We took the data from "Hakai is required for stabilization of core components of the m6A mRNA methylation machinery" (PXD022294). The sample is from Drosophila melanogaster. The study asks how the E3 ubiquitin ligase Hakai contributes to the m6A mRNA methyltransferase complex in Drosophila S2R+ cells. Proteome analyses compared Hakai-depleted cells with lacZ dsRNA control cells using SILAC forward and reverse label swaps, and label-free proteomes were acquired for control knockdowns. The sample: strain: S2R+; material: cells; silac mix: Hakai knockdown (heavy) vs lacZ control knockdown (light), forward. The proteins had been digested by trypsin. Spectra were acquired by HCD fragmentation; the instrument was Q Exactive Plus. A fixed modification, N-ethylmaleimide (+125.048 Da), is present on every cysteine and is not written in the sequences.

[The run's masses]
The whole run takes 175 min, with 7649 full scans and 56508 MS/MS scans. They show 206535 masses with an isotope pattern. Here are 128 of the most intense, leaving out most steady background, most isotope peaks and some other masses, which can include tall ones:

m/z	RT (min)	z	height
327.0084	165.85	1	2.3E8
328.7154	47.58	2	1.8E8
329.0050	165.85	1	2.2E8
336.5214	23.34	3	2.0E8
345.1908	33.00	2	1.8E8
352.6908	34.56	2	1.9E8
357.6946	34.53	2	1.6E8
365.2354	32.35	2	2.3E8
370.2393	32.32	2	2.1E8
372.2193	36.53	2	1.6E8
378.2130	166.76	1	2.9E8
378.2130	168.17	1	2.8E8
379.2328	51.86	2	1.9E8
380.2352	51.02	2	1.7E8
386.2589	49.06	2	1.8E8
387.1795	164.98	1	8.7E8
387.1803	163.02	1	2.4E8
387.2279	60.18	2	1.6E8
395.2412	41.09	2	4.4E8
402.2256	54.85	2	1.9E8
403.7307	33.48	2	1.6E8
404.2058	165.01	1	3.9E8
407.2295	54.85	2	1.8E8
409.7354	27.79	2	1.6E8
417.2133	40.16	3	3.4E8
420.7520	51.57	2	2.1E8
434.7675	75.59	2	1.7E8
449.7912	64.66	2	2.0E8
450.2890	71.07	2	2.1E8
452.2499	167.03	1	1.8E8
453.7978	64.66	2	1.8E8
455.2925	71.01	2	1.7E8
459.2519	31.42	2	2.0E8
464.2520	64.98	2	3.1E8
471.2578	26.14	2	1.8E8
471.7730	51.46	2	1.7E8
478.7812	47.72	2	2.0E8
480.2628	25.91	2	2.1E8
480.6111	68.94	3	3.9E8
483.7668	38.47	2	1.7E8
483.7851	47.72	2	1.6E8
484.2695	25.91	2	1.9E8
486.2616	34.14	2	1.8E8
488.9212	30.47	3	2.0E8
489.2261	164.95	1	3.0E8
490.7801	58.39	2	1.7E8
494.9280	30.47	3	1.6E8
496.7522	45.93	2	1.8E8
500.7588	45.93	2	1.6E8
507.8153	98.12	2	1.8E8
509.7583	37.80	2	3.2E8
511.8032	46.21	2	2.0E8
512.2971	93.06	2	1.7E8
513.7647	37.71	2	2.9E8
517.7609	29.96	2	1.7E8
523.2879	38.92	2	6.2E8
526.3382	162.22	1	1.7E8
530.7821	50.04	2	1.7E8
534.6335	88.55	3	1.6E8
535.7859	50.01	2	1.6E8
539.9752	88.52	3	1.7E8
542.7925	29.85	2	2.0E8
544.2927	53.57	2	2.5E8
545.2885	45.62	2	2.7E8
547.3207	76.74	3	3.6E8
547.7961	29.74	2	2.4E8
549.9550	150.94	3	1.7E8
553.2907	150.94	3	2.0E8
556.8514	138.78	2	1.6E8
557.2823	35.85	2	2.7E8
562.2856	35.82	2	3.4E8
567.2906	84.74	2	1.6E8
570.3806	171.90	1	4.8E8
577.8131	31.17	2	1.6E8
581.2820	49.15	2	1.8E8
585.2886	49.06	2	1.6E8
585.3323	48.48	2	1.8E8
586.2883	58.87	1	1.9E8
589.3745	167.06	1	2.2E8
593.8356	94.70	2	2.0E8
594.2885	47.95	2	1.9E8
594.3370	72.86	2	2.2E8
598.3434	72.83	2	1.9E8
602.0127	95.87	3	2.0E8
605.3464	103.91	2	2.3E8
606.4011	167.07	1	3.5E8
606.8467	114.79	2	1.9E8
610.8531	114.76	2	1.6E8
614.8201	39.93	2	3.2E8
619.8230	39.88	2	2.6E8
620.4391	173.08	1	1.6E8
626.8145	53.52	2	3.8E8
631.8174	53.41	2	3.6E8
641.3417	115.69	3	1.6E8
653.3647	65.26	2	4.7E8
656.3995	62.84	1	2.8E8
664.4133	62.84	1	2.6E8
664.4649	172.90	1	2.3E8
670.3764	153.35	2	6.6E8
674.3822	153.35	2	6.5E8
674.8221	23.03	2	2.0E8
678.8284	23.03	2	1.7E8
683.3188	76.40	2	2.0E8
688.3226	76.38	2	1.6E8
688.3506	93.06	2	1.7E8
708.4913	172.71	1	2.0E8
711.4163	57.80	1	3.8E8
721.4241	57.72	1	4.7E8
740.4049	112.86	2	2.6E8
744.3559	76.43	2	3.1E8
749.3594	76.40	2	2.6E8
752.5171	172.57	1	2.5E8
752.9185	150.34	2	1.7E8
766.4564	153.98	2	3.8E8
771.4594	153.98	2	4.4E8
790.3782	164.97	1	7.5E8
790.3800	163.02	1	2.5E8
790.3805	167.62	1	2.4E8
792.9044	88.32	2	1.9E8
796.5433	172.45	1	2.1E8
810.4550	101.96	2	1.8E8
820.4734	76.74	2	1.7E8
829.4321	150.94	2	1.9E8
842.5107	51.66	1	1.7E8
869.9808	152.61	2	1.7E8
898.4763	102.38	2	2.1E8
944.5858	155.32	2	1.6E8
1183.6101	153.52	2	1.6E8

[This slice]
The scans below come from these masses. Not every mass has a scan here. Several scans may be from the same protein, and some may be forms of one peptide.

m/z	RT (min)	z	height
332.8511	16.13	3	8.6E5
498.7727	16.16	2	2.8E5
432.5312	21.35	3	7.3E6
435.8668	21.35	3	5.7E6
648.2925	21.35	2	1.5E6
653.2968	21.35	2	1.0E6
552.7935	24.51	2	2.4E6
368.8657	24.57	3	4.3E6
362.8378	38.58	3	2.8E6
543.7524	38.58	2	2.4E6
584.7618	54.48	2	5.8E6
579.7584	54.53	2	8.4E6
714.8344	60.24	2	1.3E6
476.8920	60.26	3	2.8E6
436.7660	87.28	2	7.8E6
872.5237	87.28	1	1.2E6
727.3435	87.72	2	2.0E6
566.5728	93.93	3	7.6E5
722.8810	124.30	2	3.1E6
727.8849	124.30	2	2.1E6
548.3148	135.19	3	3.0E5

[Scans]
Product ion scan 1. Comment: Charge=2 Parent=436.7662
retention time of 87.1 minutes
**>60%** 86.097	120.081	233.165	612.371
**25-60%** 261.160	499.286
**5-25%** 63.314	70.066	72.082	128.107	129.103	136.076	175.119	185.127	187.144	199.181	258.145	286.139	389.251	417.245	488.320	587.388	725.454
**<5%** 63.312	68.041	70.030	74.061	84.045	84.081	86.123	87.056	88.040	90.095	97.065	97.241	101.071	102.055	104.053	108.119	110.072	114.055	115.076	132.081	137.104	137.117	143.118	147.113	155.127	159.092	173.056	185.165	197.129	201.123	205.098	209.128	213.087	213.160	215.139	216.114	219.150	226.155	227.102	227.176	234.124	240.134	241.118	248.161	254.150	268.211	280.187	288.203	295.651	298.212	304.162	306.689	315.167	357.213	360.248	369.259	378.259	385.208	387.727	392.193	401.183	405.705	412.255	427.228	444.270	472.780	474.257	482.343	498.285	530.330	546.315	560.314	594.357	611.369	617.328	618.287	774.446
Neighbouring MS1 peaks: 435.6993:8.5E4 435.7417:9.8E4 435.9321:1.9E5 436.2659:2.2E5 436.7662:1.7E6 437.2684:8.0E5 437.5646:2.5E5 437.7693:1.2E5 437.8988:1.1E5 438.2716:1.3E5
Peptide: FLLSNLR[Label:13C(6)15N(4)] - secure
Source protein: 1,4-alpha-glucan branching enzyme (AGBE-RA, U3NIM6)
Matched peaks: 185.13: y_1+, 298.21: y_2+, 412.26: y_3+, 499.29: y_4+, 612.37: y_5+, 306.69: y_5++, 725.45: y_6+, 261.16: b_2+, 594.36: y_5-H2O+, 233.17: a_2+, 199.18: internal-LL-CO, 201.12: internal-LS, 227.18: internal-LL, 315.17: internal-LSN, 86.10: Imm-L/I, 87.06: Imm-N, 120.08: Imm-F

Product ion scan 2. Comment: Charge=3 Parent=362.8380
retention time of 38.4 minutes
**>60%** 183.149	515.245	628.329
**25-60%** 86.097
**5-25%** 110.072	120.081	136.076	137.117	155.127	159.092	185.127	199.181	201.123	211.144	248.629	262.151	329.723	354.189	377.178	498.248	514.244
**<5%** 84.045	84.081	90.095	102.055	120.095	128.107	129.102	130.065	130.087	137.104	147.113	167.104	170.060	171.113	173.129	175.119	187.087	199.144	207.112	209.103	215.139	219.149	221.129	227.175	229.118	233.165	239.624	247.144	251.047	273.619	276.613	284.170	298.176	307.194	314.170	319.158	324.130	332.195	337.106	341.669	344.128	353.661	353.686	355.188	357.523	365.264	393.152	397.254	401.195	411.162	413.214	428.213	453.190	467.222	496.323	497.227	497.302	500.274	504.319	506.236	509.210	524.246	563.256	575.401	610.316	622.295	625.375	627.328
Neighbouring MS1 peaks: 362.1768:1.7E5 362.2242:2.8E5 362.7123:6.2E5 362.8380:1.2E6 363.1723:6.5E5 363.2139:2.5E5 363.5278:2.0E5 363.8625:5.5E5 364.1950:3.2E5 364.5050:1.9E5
Peptide: GEHSLWDSR - secure
Source protein: 1,4-alpha-glucan branching enzyme (AGBE-RA, U3NIM6)
Matched peaks: 175.12: y_1+, 262.15: y_2+, 377.18: y_3+, 563.26: y_4+, 515.25: y_8++, 324.13: b_3+, 411.16: b_4+, 524.25: b_5+, 273.62: y_4-NH3++, 393.15: b_4-H2O+, 506.24: b_5-H2O+, 467.22: internal-EHSL, 84.05: Imm-E-H2O, 86.10: Imm-L/I, 102.06: Imm-E, 110.07: Imm-H, 159.09: Imm-W

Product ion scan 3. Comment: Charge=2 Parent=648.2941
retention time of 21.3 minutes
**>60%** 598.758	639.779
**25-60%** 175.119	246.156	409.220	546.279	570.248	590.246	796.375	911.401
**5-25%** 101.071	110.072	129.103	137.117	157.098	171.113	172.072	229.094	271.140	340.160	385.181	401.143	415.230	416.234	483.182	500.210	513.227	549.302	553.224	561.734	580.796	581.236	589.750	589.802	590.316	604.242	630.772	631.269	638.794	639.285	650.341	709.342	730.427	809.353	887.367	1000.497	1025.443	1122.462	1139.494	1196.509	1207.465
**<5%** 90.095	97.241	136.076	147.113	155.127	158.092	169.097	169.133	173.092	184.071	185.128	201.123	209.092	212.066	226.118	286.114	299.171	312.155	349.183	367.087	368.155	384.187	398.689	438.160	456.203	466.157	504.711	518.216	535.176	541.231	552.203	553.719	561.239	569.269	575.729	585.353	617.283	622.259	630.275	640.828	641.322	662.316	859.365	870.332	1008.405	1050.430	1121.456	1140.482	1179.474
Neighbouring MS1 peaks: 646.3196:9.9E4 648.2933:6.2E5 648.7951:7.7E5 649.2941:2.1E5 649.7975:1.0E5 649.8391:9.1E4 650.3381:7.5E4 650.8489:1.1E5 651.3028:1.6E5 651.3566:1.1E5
Peptide: VGNNDSYHYAR - secure
Source protein: 1,4-alpha-glucan branching enzyme (AGBE-RA, U3NIM6)
Matched peaks: 175.12: y_1+, 246.16: y_2+, 409.22: y_3+, 546.28: y_4+, 709.34: y_5+, 796.38: y_6+, 398.69: y_6++, 911.40: y_7+, 456.20: y_7++, 1025.44: y_8+, 513.23: y_8++, 1139.49: y_9+, 570.25: y_9++, 1196.51: y_10+, 598.76: y_10++, 157.10: b_2+, 271.14: b_3+, 385.18: b_4+, 500.21: b_5+, 887.37: b_8+, 1050.43: b_9+, 1121.46: b_10+, 561.24: b_10++, 158.09: y_1-NH3+, 504.71: y_8-NH3++, 1122.46: y_9-NH3+, 561.73: y_9-NH3++, 1179.47: y_10-NH3+, 589.75: y_10-H2O++, 590.25: y_10-NH3++, 368.16: b_4-NH3+, 483.18: b_5-NH3+, 870.33: b_8-NH3+, 129.10: a_2+, 859.37: a_8+, 639.29: precursor-H2O++, 639.78: precursor-NH3++, 172.07: internal-GN, 229.09: internal-NN, 286.11: internal-GNN, 401.14: internal-GNND, 110.07: Imm-H, 136.08: Imm-Y

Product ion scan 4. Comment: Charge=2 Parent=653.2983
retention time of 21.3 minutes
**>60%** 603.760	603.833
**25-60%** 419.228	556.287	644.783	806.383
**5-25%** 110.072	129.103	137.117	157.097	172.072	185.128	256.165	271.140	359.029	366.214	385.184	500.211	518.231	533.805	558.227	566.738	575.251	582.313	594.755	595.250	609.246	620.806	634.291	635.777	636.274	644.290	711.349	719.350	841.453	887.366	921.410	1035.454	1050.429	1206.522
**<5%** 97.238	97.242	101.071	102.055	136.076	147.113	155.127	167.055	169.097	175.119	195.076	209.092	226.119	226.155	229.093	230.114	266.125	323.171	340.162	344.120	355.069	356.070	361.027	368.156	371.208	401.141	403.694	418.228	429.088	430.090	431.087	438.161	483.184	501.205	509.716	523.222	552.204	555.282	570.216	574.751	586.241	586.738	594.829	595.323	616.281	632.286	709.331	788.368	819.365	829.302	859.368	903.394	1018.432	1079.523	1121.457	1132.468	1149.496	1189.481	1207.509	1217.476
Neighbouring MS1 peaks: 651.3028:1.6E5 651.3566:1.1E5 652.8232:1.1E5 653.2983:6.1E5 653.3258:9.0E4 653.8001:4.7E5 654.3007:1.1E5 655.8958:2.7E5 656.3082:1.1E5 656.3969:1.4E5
Relative to scan 3, this peptide measures about 10.01 Da heavier. The peaks in common include scan 3's b_2+, b_3+, b_4+, b_5+, b_8+, b_9+ and b_10+. Shifted by that mass: scan 3's y_1+ to 185.13, y_2+ to 256.17, y_3+ to 419.23, y_4+ to 556.29, y_5+ to 719.35.
Peptide: VGNNDSYHYAR[Label:13C(6)15N(4)] - secure
Source protein: 1,4-alpha-glucan branching enzyme (AGBE-RA, U3NIM6)
Matched peaks: 185.13: y_1+, 256.17: y_2+, 419.23: y_3+, 556.29: y_4+, 719.35: y_5+, 806.38: y_6+, 403.69: y_6++, 921.41: y_7+, 1035.45: y_8+, 518.23: y_8++, 1149.50: y_9+, 575.25: y_9++, 1206.52: y_10+, 603.76: y_10++, 157.10: b_2+, 271.14: b_3+, 385.18: b_4+, 500.21: b_5+, 887.37: b_8+, 1050.43: b_9+, 1121.46: b_10+, 788.37: y_6-H2O+, 903.39: y_7-H2O+, 1018.43: y_8-NH3+, 509.72: y_8-NH3++, 1132.47: y_9-NH3+, 566.74: y_9-NH3++, 1189.48: y_10-NH3+, 594.76: y_10-H2O++, 595.25: y_10-NH3++, 368.16: b_4-NH3+, 483.18: b_5-NH3+, 570.22: b_6-NH3+, 129.10: a_2+, 859.37: a_8+, 644.29: precursor-H2O++, 644.78: precursor-NH3++, 172.07: internal-GN, 229.09: internal-NN, 344.12: internal-NND, 401.14: internal-GNND, 110.07: Imm-H, 136.08: Imm-Y

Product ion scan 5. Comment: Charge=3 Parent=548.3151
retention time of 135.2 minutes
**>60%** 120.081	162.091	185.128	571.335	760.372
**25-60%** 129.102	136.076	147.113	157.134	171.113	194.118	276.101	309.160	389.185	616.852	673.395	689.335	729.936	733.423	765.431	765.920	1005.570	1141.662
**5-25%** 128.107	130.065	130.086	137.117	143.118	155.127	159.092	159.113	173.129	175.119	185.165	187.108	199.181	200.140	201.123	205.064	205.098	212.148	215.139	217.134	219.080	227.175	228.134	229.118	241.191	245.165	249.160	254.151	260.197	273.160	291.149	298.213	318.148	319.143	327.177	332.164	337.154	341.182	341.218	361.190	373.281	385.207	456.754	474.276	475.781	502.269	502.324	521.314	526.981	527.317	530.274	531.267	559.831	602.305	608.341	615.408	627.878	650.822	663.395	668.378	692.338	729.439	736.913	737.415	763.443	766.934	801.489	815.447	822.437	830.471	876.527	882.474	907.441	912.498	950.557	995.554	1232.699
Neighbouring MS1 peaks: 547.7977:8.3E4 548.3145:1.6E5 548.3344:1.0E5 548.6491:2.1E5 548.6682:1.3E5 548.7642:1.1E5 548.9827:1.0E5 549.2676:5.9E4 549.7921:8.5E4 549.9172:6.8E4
Peptide: LGM[Oxidation]AIPDKWIELLK - secure
Source protein: 1,4-alpha-glucan branching enzyme (AGBE-RA, U3NIM6)
Matched peaks: 147.11: y_1+, 260.20: y_2+, 373.28: y_3+, 502.32: y_4+, 615.41: y_5+, 801.49: y_6+, 1141.66: y_9+, 571.34: y_9++, 627.88: y_10++, 663.40: y_11++, 736.91: y_12++, 765.43: y_13++, 171.11: b_2+, 318.15: b_3+, 389.19: b_4+, 502.27: b_5+, 129.10: y_1-H2O+, 130.09: y_1-NH3+, 733.42: y_13-CH4SO++, 254.15: b_3-CH4SO+, 143.12: a_2+, 361.19: a_4+, 474.28: a_5+, 526.98: precursor-CH4SO+++, 276.10: internal-GM[Oxidation]A, 332.16: internal-M[Oxidation]AI, 341.18: internal-PDK, 159.09: Imm-W, 527.32: precursor-CH4SO+++ iso1, 737.42: y_12++ iso1

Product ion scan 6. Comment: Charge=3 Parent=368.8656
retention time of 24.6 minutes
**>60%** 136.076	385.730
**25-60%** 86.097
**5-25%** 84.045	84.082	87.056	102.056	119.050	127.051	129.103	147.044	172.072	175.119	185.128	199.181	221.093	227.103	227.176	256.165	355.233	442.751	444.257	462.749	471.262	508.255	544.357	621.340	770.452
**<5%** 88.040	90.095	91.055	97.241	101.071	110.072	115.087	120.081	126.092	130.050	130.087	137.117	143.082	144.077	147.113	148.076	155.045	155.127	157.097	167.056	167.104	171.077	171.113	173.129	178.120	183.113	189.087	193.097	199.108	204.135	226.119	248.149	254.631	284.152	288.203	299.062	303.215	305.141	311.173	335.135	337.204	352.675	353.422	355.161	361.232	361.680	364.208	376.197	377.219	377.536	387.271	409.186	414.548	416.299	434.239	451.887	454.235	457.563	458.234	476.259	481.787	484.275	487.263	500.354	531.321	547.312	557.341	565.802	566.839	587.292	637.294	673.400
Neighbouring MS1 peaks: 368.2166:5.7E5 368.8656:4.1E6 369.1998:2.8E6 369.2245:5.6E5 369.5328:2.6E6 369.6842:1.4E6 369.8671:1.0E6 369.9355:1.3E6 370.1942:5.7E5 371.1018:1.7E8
Peptide: YGNPEQLKR - secure
Source protein: 1,4-alpha-glucan branching enzyme (AGBE-RA, U3NIM6)
Matched peaks: 175.12: y_1+, 303.22: y_2+, 416.30: y_3+, 544.36: y_4+, 673.40: y_5+, 337.20: y_5++, 770.45: y_6+, 385.73: y_6++, 442.75: y_7++, 471.26: y_8++, 221.09: b_2+, 335.14: b_3+, 377.22: y_6-NH3++, 434.24: y_7-NH3++, 462.75: y_8-NH3++, 193.10: a_2+, 144.08: internal-GN-CO, 172.07: internal-GN, 199.11: internal-PE-CO, 227.10: internal-PE, 355.16: internal-PEQ, 84.05: Imm-E-H2O, 84.08: Imm-K-NH3, 86.10: Imm-L/I, 87.06: Imm-N, 101.07: Imm-Q, 102.06: Imm-E, 136.08: Imm-Y

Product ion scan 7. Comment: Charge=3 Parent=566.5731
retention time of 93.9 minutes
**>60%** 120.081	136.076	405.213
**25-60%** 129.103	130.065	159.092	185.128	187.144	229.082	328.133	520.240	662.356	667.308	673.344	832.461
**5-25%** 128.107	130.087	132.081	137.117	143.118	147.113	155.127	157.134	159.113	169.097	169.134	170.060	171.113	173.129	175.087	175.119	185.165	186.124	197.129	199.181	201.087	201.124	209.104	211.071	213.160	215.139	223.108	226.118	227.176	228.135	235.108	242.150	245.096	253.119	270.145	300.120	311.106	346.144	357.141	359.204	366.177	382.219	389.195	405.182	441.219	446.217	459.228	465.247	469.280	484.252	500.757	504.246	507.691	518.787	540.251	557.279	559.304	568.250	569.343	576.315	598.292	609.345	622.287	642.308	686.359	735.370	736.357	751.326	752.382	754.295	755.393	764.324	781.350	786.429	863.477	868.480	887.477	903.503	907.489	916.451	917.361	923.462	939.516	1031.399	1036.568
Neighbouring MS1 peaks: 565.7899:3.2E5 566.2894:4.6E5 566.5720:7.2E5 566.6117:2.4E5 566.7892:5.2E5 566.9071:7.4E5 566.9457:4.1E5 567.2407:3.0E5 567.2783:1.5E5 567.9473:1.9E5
Peptide: WWHDEYNFDGYR[Label:13C(6)15N(4)] - secure
Source protein: 1,4-alpha-glucan branching enzyme (AGBE-RA, U3NIM6)
Matched peaks: 185.13: y_1+, 405.21: y_3+, 520.24: y_4+, 667.31: y_5+, 781.35: y_6+, 754.30: b_5+, 917.36: b_6+, 1031.40: b_7+, 764.32: y_6-NH3+, 507.69: b_7-NH3++, 120.08: Imm-F, 136.08: Imm-Y, 159.09: Imm-W

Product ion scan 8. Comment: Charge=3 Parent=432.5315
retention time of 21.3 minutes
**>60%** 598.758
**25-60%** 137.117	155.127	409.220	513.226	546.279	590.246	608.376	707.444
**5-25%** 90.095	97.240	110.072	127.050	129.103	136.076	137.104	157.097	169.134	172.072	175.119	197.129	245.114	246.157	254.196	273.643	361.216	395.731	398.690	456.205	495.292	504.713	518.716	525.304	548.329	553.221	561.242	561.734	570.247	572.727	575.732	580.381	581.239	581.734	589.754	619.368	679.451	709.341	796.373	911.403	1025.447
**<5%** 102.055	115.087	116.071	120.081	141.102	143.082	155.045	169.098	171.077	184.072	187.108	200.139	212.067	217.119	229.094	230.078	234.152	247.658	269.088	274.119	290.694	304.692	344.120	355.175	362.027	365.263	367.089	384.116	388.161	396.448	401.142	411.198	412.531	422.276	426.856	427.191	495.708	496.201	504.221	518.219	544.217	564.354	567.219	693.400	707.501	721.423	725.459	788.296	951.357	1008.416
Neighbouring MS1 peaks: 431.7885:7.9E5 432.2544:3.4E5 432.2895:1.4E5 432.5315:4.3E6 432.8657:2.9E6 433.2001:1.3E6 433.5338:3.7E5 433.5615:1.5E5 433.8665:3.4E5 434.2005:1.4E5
The same neutral mass as scan 3, in a different charge state and at about the same time. The peaks in common include that scan's y_6+, y_6++, y_7+, y_7++, y_8+, y_8++, y_9++ and y_10++.
Peptide: VGNNDSYHYAR - secure
Source protein: 1,4-alpha-glucan branching enzyme (AGBE-RA, U3NIM6)
Matched peaks: 175.12: y_1+, 246.16: y_2+, 409.22: y_3+, 546.28: y_4+, 273.64: y_4++, 709.34: y_5+, 355.18: y_5++, 796.37: y_6+, 398.69: y_6++, 911.40: y_7+, 456.21: y_7++, 1025.45: y_8+, 513.23: y_8++, 570.25: y_9++, 598.76: y_10++, 157.10: b_2+, 561.24: b_10++, 1008.42: y_8-NH3+, 504.22: y_8-H2O++, 504.71: y_8-NH3++, 561.73: y_9-NH3++, 589.75: y_10-H2O++, 590.25: y_10-NH3++, 129.10: a_2+, 426.86: precursor-NH3+++, 172.07: internal-GN, 229.09: internal-NN, 230.08: internal-ND, 344.12: internal-NND, 388.16: internal-SYH, 401.14: internal-GNND, 110.07: Imm-H, 136.08: Imm-Y, 427.19: precursor-NH3+++ iso1

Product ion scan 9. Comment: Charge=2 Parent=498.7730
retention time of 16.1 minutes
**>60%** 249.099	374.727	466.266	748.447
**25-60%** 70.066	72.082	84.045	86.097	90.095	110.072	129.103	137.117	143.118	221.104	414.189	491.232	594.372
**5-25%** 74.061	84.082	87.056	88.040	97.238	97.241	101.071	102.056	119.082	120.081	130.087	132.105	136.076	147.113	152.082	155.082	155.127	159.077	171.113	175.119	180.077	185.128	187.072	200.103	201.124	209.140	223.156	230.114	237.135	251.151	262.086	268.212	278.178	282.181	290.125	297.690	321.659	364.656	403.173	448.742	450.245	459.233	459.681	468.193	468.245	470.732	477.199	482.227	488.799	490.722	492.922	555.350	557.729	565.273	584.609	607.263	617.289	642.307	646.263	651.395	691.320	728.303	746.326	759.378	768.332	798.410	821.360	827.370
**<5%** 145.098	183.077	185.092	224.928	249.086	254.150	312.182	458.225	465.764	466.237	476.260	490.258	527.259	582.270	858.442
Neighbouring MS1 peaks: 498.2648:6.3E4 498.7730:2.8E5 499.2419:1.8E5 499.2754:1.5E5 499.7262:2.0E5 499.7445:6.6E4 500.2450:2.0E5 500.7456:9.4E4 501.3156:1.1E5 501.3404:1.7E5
Peptide: [Gln->pyro-Glu]-QHPGPPRPK - probable
Source protein: 1,4-alpha-glucan branching enzyme (AGBE-RA, U3NIM6)
Matched peaks: 147.11: y_1+, 594.37: y_5+, 297.69: y_5++, 651.40: y_6+, 748.45: y_7+, 374.73: y_7++, 249.10: b_2+, 403.17: b_4+, 129.10: y_1-H2O+, 130.09: y_1-NH3+, 84.05: a_1+, 221.10: a_2+, 490.26: precursor-NH3++, 70.07: Imm-P, 84.08: Imm-K-NH3, 101.07: Imm-Q, 110.07: Imm-H

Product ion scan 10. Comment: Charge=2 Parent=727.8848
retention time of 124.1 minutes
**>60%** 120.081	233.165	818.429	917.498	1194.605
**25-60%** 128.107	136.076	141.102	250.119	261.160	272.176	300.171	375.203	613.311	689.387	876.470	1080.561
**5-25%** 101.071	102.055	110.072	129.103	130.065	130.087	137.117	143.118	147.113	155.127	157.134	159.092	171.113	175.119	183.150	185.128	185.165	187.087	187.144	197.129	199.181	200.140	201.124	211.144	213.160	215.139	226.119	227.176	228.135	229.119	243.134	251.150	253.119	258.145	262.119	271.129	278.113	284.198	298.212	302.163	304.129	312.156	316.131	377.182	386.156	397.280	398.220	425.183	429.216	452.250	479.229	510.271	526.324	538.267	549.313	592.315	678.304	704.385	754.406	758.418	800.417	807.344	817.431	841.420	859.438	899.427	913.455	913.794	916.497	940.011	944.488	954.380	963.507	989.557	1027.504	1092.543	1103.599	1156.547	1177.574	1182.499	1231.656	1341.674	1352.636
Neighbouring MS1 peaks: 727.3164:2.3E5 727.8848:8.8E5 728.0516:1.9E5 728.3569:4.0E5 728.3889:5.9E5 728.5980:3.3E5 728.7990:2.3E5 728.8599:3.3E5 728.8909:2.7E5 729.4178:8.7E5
Peptide: LFNYVEYEVLR[Label:13C(6)15N(4)] - secure
Source protein: 1,4-alpha-glucan branching enzyme (AGBE-RA, U3NIM6)
Matched peaks: 185.13: y_1+, 298.21: y_2+, 397.28: y_3+, 526.32: y_4+, 689.39: y_5+, 818.43: y_6+, 917.50: y_7+, 1080.56: y_8+, 1194.61: y_9+, 1341.67: y_10+, 261.16: b_2+, 375.20: b_3+, 538.27: b_4+, 800.42: y_6-H2O+, 1177.57: y_9-NH3+, 233.17: a_2+, 510.27: a_4+, 185.17: internal-VL-CO, 201.12: internal-VE-CO, 213.16: internal-VL, 229.12: internal-VE, 250.12: internal-NY-CO, 262.12: internal-FN, 278.11: internal-NY, 377.18: internal-NYV, 425.18: internal-FNY, 102.06: Imm-E, 120.08: Imm-F, 136.08: Imm-Y

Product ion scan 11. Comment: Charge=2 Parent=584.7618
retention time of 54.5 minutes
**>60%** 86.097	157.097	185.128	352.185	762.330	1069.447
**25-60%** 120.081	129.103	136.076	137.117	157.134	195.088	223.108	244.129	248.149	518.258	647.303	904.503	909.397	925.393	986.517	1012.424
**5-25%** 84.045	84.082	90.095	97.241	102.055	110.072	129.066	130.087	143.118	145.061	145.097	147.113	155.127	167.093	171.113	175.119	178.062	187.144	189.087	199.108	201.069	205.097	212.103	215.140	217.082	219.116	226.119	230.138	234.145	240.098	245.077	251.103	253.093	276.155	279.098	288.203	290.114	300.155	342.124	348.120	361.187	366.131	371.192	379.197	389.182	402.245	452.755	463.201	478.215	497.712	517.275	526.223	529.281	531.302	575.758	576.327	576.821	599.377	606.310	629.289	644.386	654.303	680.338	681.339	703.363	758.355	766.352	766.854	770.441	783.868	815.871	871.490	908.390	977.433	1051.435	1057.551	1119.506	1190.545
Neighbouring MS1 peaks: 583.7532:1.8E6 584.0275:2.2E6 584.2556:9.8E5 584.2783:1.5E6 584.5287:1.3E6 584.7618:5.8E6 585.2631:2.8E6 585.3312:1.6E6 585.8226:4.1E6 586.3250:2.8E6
Peptide: VGSYDEFADR[Label:13C(6)15N(4)] - secure
Source protein: 1,4-alpha-glucan branching enzyme (AGBE-RA, U3NIM6)
Matched peaks: 185.13: y_1+, 300.16: y_2+, 371.19: y_3+, 518.26: y_4+, 647.30: y_5+, 762.33: y_6+, 925.39: y_7+, 463.20: y_7++, 1012.42: y_8+, 1069.45: y_9+, 157.10: b_2+, 244.13: b_3+, 629.29: y_5-H2O+, 497.71: y_8-H2O++, 1051.44: y_9-H2O+, 526.22: y_9-H2O++, 226.12: b_3-H2O+, 389.18: b_4-H2O+, 129.10: a_2+, 575.76: precursor-H2O++, 348.12: internal-SYD-H2O, 366.13: internal-SYD, 84.05: Imm-E-H2O, 102.06: Imm-E, 120.08: Imm-F, 136.08: Imm-Y

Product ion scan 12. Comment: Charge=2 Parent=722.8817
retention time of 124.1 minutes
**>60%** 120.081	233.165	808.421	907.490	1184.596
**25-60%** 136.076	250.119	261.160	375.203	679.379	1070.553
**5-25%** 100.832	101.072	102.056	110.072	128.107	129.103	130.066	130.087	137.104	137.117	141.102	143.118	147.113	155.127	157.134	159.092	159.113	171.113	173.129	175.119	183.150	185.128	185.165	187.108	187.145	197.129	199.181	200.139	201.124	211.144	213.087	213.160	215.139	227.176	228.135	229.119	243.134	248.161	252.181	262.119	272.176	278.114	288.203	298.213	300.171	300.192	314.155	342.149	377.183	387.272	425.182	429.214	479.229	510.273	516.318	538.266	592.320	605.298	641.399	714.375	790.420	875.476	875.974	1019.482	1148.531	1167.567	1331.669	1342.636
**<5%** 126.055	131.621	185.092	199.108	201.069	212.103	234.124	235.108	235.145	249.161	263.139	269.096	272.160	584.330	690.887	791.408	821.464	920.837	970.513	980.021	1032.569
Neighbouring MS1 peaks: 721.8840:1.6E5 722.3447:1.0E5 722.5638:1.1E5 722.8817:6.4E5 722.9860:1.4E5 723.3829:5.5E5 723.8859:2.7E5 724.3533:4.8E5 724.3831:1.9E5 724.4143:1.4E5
Compared with scan 10, this peptide measures about 10.01 Da lighter. Shared peaks include scan 10's b_2+, b_3+ and b_4+. Moved by the same mass: that scan's y_1+ to 175.12, y_2+ to 288.20, y_3+ to 387.27, y_4+ to 516.32, y_5+ to 679.38.
Peptide: LFNYVEYEVLR - secure
Source protein: 1,4-alpha-glucan branching enzyme (AGBE-RA, U3NIM6)
Matched peaks: 175.12: y_1+, 288.20: y_2+, 387.27: y_3+, 516.32: y_4+, 679.38: y_5+, 808.42: y_6+, 907.49: y_7+, 1070.55: y_8+, 1184.60: y_9+, 1331.67: y_10+, 261.16: b_2+, 375.20: b_3+, 538.27: b_4+, 1167.57: y_9-NH3+, 233.17: a_2+, 510.27: a_4+, 185.17: internal-VL-CO, 201.12: internal-VE-CO, 213.16: internal-VL, 229.12: internal-VE, 234.12: internal-FN-CO, 235.15: internal-YV-CO, 250.12: internal-NY-CO, 262.12: internal-FN, 263.14: internal-YV, 278.11: internal-NY, 377.18: internal-NYV, 425.18: internal-FNY, 102.06: Imm-E, 120.08: Imm-F, 136.08: Imm-Y

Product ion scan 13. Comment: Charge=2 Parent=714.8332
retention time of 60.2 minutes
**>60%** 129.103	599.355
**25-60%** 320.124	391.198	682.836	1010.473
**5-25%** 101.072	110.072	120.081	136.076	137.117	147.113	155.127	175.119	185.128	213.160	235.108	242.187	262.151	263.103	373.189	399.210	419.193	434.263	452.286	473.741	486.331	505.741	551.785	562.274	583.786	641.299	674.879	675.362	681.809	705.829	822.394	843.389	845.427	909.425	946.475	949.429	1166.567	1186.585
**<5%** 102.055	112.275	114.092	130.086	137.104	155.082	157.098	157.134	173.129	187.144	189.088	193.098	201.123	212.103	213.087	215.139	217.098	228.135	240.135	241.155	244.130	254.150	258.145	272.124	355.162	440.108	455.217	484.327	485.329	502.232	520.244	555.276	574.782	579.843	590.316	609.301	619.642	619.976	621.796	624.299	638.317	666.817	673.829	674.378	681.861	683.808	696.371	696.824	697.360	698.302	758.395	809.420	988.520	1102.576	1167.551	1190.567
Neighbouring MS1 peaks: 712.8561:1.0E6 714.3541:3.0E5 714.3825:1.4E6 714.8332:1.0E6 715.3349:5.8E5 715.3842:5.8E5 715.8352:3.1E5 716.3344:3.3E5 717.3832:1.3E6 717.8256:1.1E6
Peptide: FDGVTSM[Oxidation]LYHSR - secure
Source protein: 1,4-alpha-glucan branching enzyme (AGBE-RA, U3NIM6)
Matched peaks: 175.12: y_1+, 262.15: y_2+, 399.21: y_3+, 562.27: y_4+, 675.36: y_5+, 822.39: y_6+, 909.43: y_7+, 455.22: y_7++, 1010.47: y_8+, 505.74: y_8++, 555.28: y_9++, 1166.57: y_10+, 583.79: y_10++, 641.30: y_11++, 263.10: b_2+, 320.12: b_3+, 419.19: b_4+, 520.24: b_5+, 758.40: y_6-CH4SO+, 845.43: y_7-CH4SO+, 946.48: y_8-CH4SO+, 473.74: y_8-CH4SO++, 551.79: y_10-CH4SO++, 574.78: y_10-H2O++, 609.30: y_11-CH4SO++, 502.23: b_5-H2O+, 235.11: a_2+, 391.20: a_4+, 682.84: precursor-CH4SO++, 705.83: precursor-H2O++, 240.14: internal-GVT-H2O, 258.15: internal-GVT, 272.12: internal-DGV, 110.07: Imm-H, 120.08: Imm-F, 136.08: Imm-Y

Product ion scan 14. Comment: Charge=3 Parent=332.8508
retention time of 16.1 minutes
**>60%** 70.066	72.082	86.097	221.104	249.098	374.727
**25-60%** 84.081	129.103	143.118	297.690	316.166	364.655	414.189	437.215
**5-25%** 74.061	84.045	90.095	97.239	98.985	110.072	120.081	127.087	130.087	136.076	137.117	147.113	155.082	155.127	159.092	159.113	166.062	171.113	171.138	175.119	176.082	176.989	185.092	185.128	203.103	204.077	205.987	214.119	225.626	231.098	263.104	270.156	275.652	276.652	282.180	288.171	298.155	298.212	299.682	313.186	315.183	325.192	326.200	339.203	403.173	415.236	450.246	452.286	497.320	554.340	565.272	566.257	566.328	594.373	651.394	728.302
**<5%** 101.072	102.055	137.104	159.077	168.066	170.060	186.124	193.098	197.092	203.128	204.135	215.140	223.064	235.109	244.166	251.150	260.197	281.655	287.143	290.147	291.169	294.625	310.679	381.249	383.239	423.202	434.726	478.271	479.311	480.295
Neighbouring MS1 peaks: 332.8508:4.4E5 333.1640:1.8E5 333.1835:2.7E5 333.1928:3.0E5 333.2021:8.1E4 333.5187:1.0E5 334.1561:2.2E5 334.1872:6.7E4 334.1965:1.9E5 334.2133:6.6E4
The same neutral mass as scan 9, at another charge and at about the same time. Shared peaks include that scan's b_2+, b_4+, y_1+, y_5+, y_5++, y_6+ and y_7++.
Peptide: [Gln->pyro-Glu]-QHPGPPRPK - secure
Source protein: 1,4-alpha-glucan branching enzyme (AGBE-RA, U3NIM6)
Matched peaks: 147.11: y_1+, 74.06: y_1++, 244.17: y_2+, 497.32: y_4+, 594.37: y_5+, 297.69: y_5++, 651.39: y_6+, 326.20: y_6++, 374.73: y_7++, 249.10: b_2+, 403.17: b_4+, 129.10: y_1-H2O+, 130.09: y_1-NH3+, 383.24: y_3-NH3+, 479.31: y_4-H2O+, 480.30: y_4-NH3+, 84.05: a_1+, 221.10: a_2+, 70.07: Imm-P, 84.08: Imm-K-NH3, 101.07: Imm-Q, 110.07: Imm-H

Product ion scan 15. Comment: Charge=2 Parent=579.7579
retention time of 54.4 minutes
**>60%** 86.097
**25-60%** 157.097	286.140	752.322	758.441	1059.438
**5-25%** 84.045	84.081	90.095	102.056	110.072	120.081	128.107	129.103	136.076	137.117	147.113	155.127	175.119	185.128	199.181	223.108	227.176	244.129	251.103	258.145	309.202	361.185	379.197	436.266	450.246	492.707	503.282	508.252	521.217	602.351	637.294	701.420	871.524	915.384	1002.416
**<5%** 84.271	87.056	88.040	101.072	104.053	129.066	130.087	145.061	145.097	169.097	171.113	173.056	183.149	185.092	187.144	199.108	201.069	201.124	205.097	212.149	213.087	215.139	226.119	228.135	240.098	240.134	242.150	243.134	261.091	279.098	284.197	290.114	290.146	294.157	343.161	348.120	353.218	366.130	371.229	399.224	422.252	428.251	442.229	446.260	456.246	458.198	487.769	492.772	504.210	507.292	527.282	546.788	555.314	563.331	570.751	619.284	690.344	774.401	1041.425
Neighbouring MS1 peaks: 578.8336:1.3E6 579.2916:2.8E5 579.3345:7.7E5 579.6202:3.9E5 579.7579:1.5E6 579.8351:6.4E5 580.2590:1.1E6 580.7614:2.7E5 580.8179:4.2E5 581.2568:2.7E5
Relative to scan 11, this peptide measures about 10.01 Da lighter. The peaks in common include that scan's b_2+ and b_3+. Moved by the same mass: scan 11's y_1+ to 175.12, y_2+ to 290.15, y_3+ to 361.19, y_4+ to 508.25, y_5+ to 637.29.
Peptide: VGSYDEFADR - secure
Source protein: 1,4-alpha-glucan branching enzyme (AGBE-RA, U3NIM6)
Matched peaks: 175.12: y_1+, 290.15: y_2+, 361.19: y_3+, 508.25: y_4+, 637.29: y_5+, 752.32: y_6+, 915.38: y_7+, 458.20: y_7++, 1002.42: y_8+, 1059.44: y_9+, 157.10: b_2+, 244.13: b_3+, 619.28: y_5-H2O+, 492.71: y_8-H2O++, 1041.43: y_9-H2O+, 521.22: y_9-H2O++, 226.12: b_3-H2O+, 504.21: b_5-H2O+, 129.10: a_2+, 570.75: precursor-H2O++, 348.12: internal-SYD-H2O, 366.13: internal-SYD, 84.05: Imm-E-H2O, 88.04: Imm-D, 102.06: Imm-E, 120.08: Imm-F, 136.08: Imm-Y

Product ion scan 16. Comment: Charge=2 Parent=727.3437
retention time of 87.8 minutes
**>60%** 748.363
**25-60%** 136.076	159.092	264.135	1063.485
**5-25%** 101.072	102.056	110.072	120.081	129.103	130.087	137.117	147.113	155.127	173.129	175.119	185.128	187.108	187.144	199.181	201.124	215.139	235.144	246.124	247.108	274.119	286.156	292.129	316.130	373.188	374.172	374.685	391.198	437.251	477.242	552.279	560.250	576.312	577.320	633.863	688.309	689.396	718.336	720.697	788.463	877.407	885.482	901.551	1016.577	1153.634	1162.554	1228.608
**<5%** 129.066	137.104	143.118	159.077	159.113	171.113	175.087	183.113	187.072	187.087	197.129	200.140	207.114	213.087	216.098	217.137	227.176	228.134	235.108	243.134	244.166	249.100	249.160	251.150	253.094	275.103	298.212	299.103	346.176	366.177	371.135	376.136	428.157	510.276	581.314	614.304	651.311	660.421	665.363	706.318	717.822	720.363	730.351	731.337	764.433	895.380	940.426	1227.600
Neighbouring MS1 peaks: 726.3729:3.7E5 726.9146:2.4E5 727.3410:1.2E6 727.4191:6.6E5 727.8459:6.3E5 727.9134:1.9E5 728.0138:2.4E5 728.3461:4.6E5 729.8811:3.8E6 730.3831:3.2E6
Peptide: QYVWEPPSYER - secure
Source protein: 1,4-alpha-glucan branching enzyme (AGBE-RA, U3NIM6)
Matched peaks: 175.12: y_1+, 651.31: y_5+, 748.36: y_6+, 374.69: y_6++, 877.41: y_7+, 1063.49: y_8+, 1162.55: y_9+, 292.13: b_2+, 391.20: b_3+, 706.32: b_5+, 730.35: y_6-H2O+, 731.34: y_6-NH3+, 274.12: b_2-H2O+, 275.10: b_2-NH3+, 373.19: b_3-H2O+, 374.17: b_3-NH3+, 560.25: b_4-NH3+, 688.31: b_5-H2O+, 101.07: a_1+, 264.14: a_2+, 718.34: precursor-H2O++, 286.16: internal-VW, 316.13: internal-WE, 102.06: Imm-E, 136.08: Imm-Y, 159.09: Imm-W

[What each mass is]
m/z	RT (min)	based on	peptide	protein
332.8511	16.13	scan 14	[Gln->pyro-Glu]-QHPGPPRPK	AGBE-RA
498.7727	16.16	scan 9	[Gln->pyro-Glu]-QHPGPPRPK	AGBE-RA
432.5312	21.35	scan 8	VGNNDSYHYAR	AGBE-RA
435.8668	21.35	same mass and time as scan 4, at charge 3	VGNNDSYHYAR[Label:13C(6)15N(4)]	AGBE-RA
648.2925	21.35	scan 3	VGNNDSYHYAR	AGBE-RA
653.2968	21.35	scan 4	VGNNDSYHYAR[Label:13C(6)15N(4)]	AGBE-RA
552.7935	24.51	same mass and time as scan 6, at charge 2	YGNPEQLKR	AGBE-RA
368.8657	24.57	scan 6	YGNPEQLKR	AGBE-RA
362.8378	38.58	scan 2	GEHSLWDSR	AGBE-RA
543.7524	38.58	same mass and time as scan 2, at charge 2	GEHSLWDSR	AGBE-RA
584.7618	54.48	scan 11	VGSYDEFADR[Label:13C(6)15N(4)]	AGBE-RA
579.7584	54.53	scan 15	VGSYDEFADR	AGBE-RA
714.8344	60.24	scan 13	FDGVTSM[Oxidation]LYHSR	AGBE-RA
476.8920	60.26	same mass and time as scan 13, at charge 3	FDGVTSM[Oxidation]LYHSR	AGBE-RA
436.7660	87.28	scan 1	FLLSNLR[Label:13C(6)15N(4)]	AGBE-RA
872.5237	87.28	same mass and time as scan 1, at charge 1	FLLSNLR[Label:13C(6)15N(4)]	AGBE-RA
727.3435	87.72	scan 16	QYVWEPPSYER	AGBE-RA
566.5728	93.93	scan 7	WWHDEYNFDGYR[Label:13C(6)15N(4)]	AGBE-RA
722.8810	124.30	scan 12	LFNYVEYEVLR	AGBE-RA
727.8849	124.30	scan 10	LFNYVEYEVLR[Label:13C(6)15N(4)]	AGBE-RA
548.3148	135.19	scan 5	LGM[Oxidation]AIPDKWIELLK	AGBE-RA

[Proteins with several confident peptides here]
- Scans 1, 2, 3, 4, 5, 6, 7, 8, 9, 10, 11, 12, 13, 14, 15 and 16: 11 peptides of 1,4-alpha-glucan branching enzyme (AGBE-RA, U3NIM6). These scans cover residues 197-207, 211-219, 237-246, 287-295, 341-391, 459-472 and 578-588 of its 724 residues.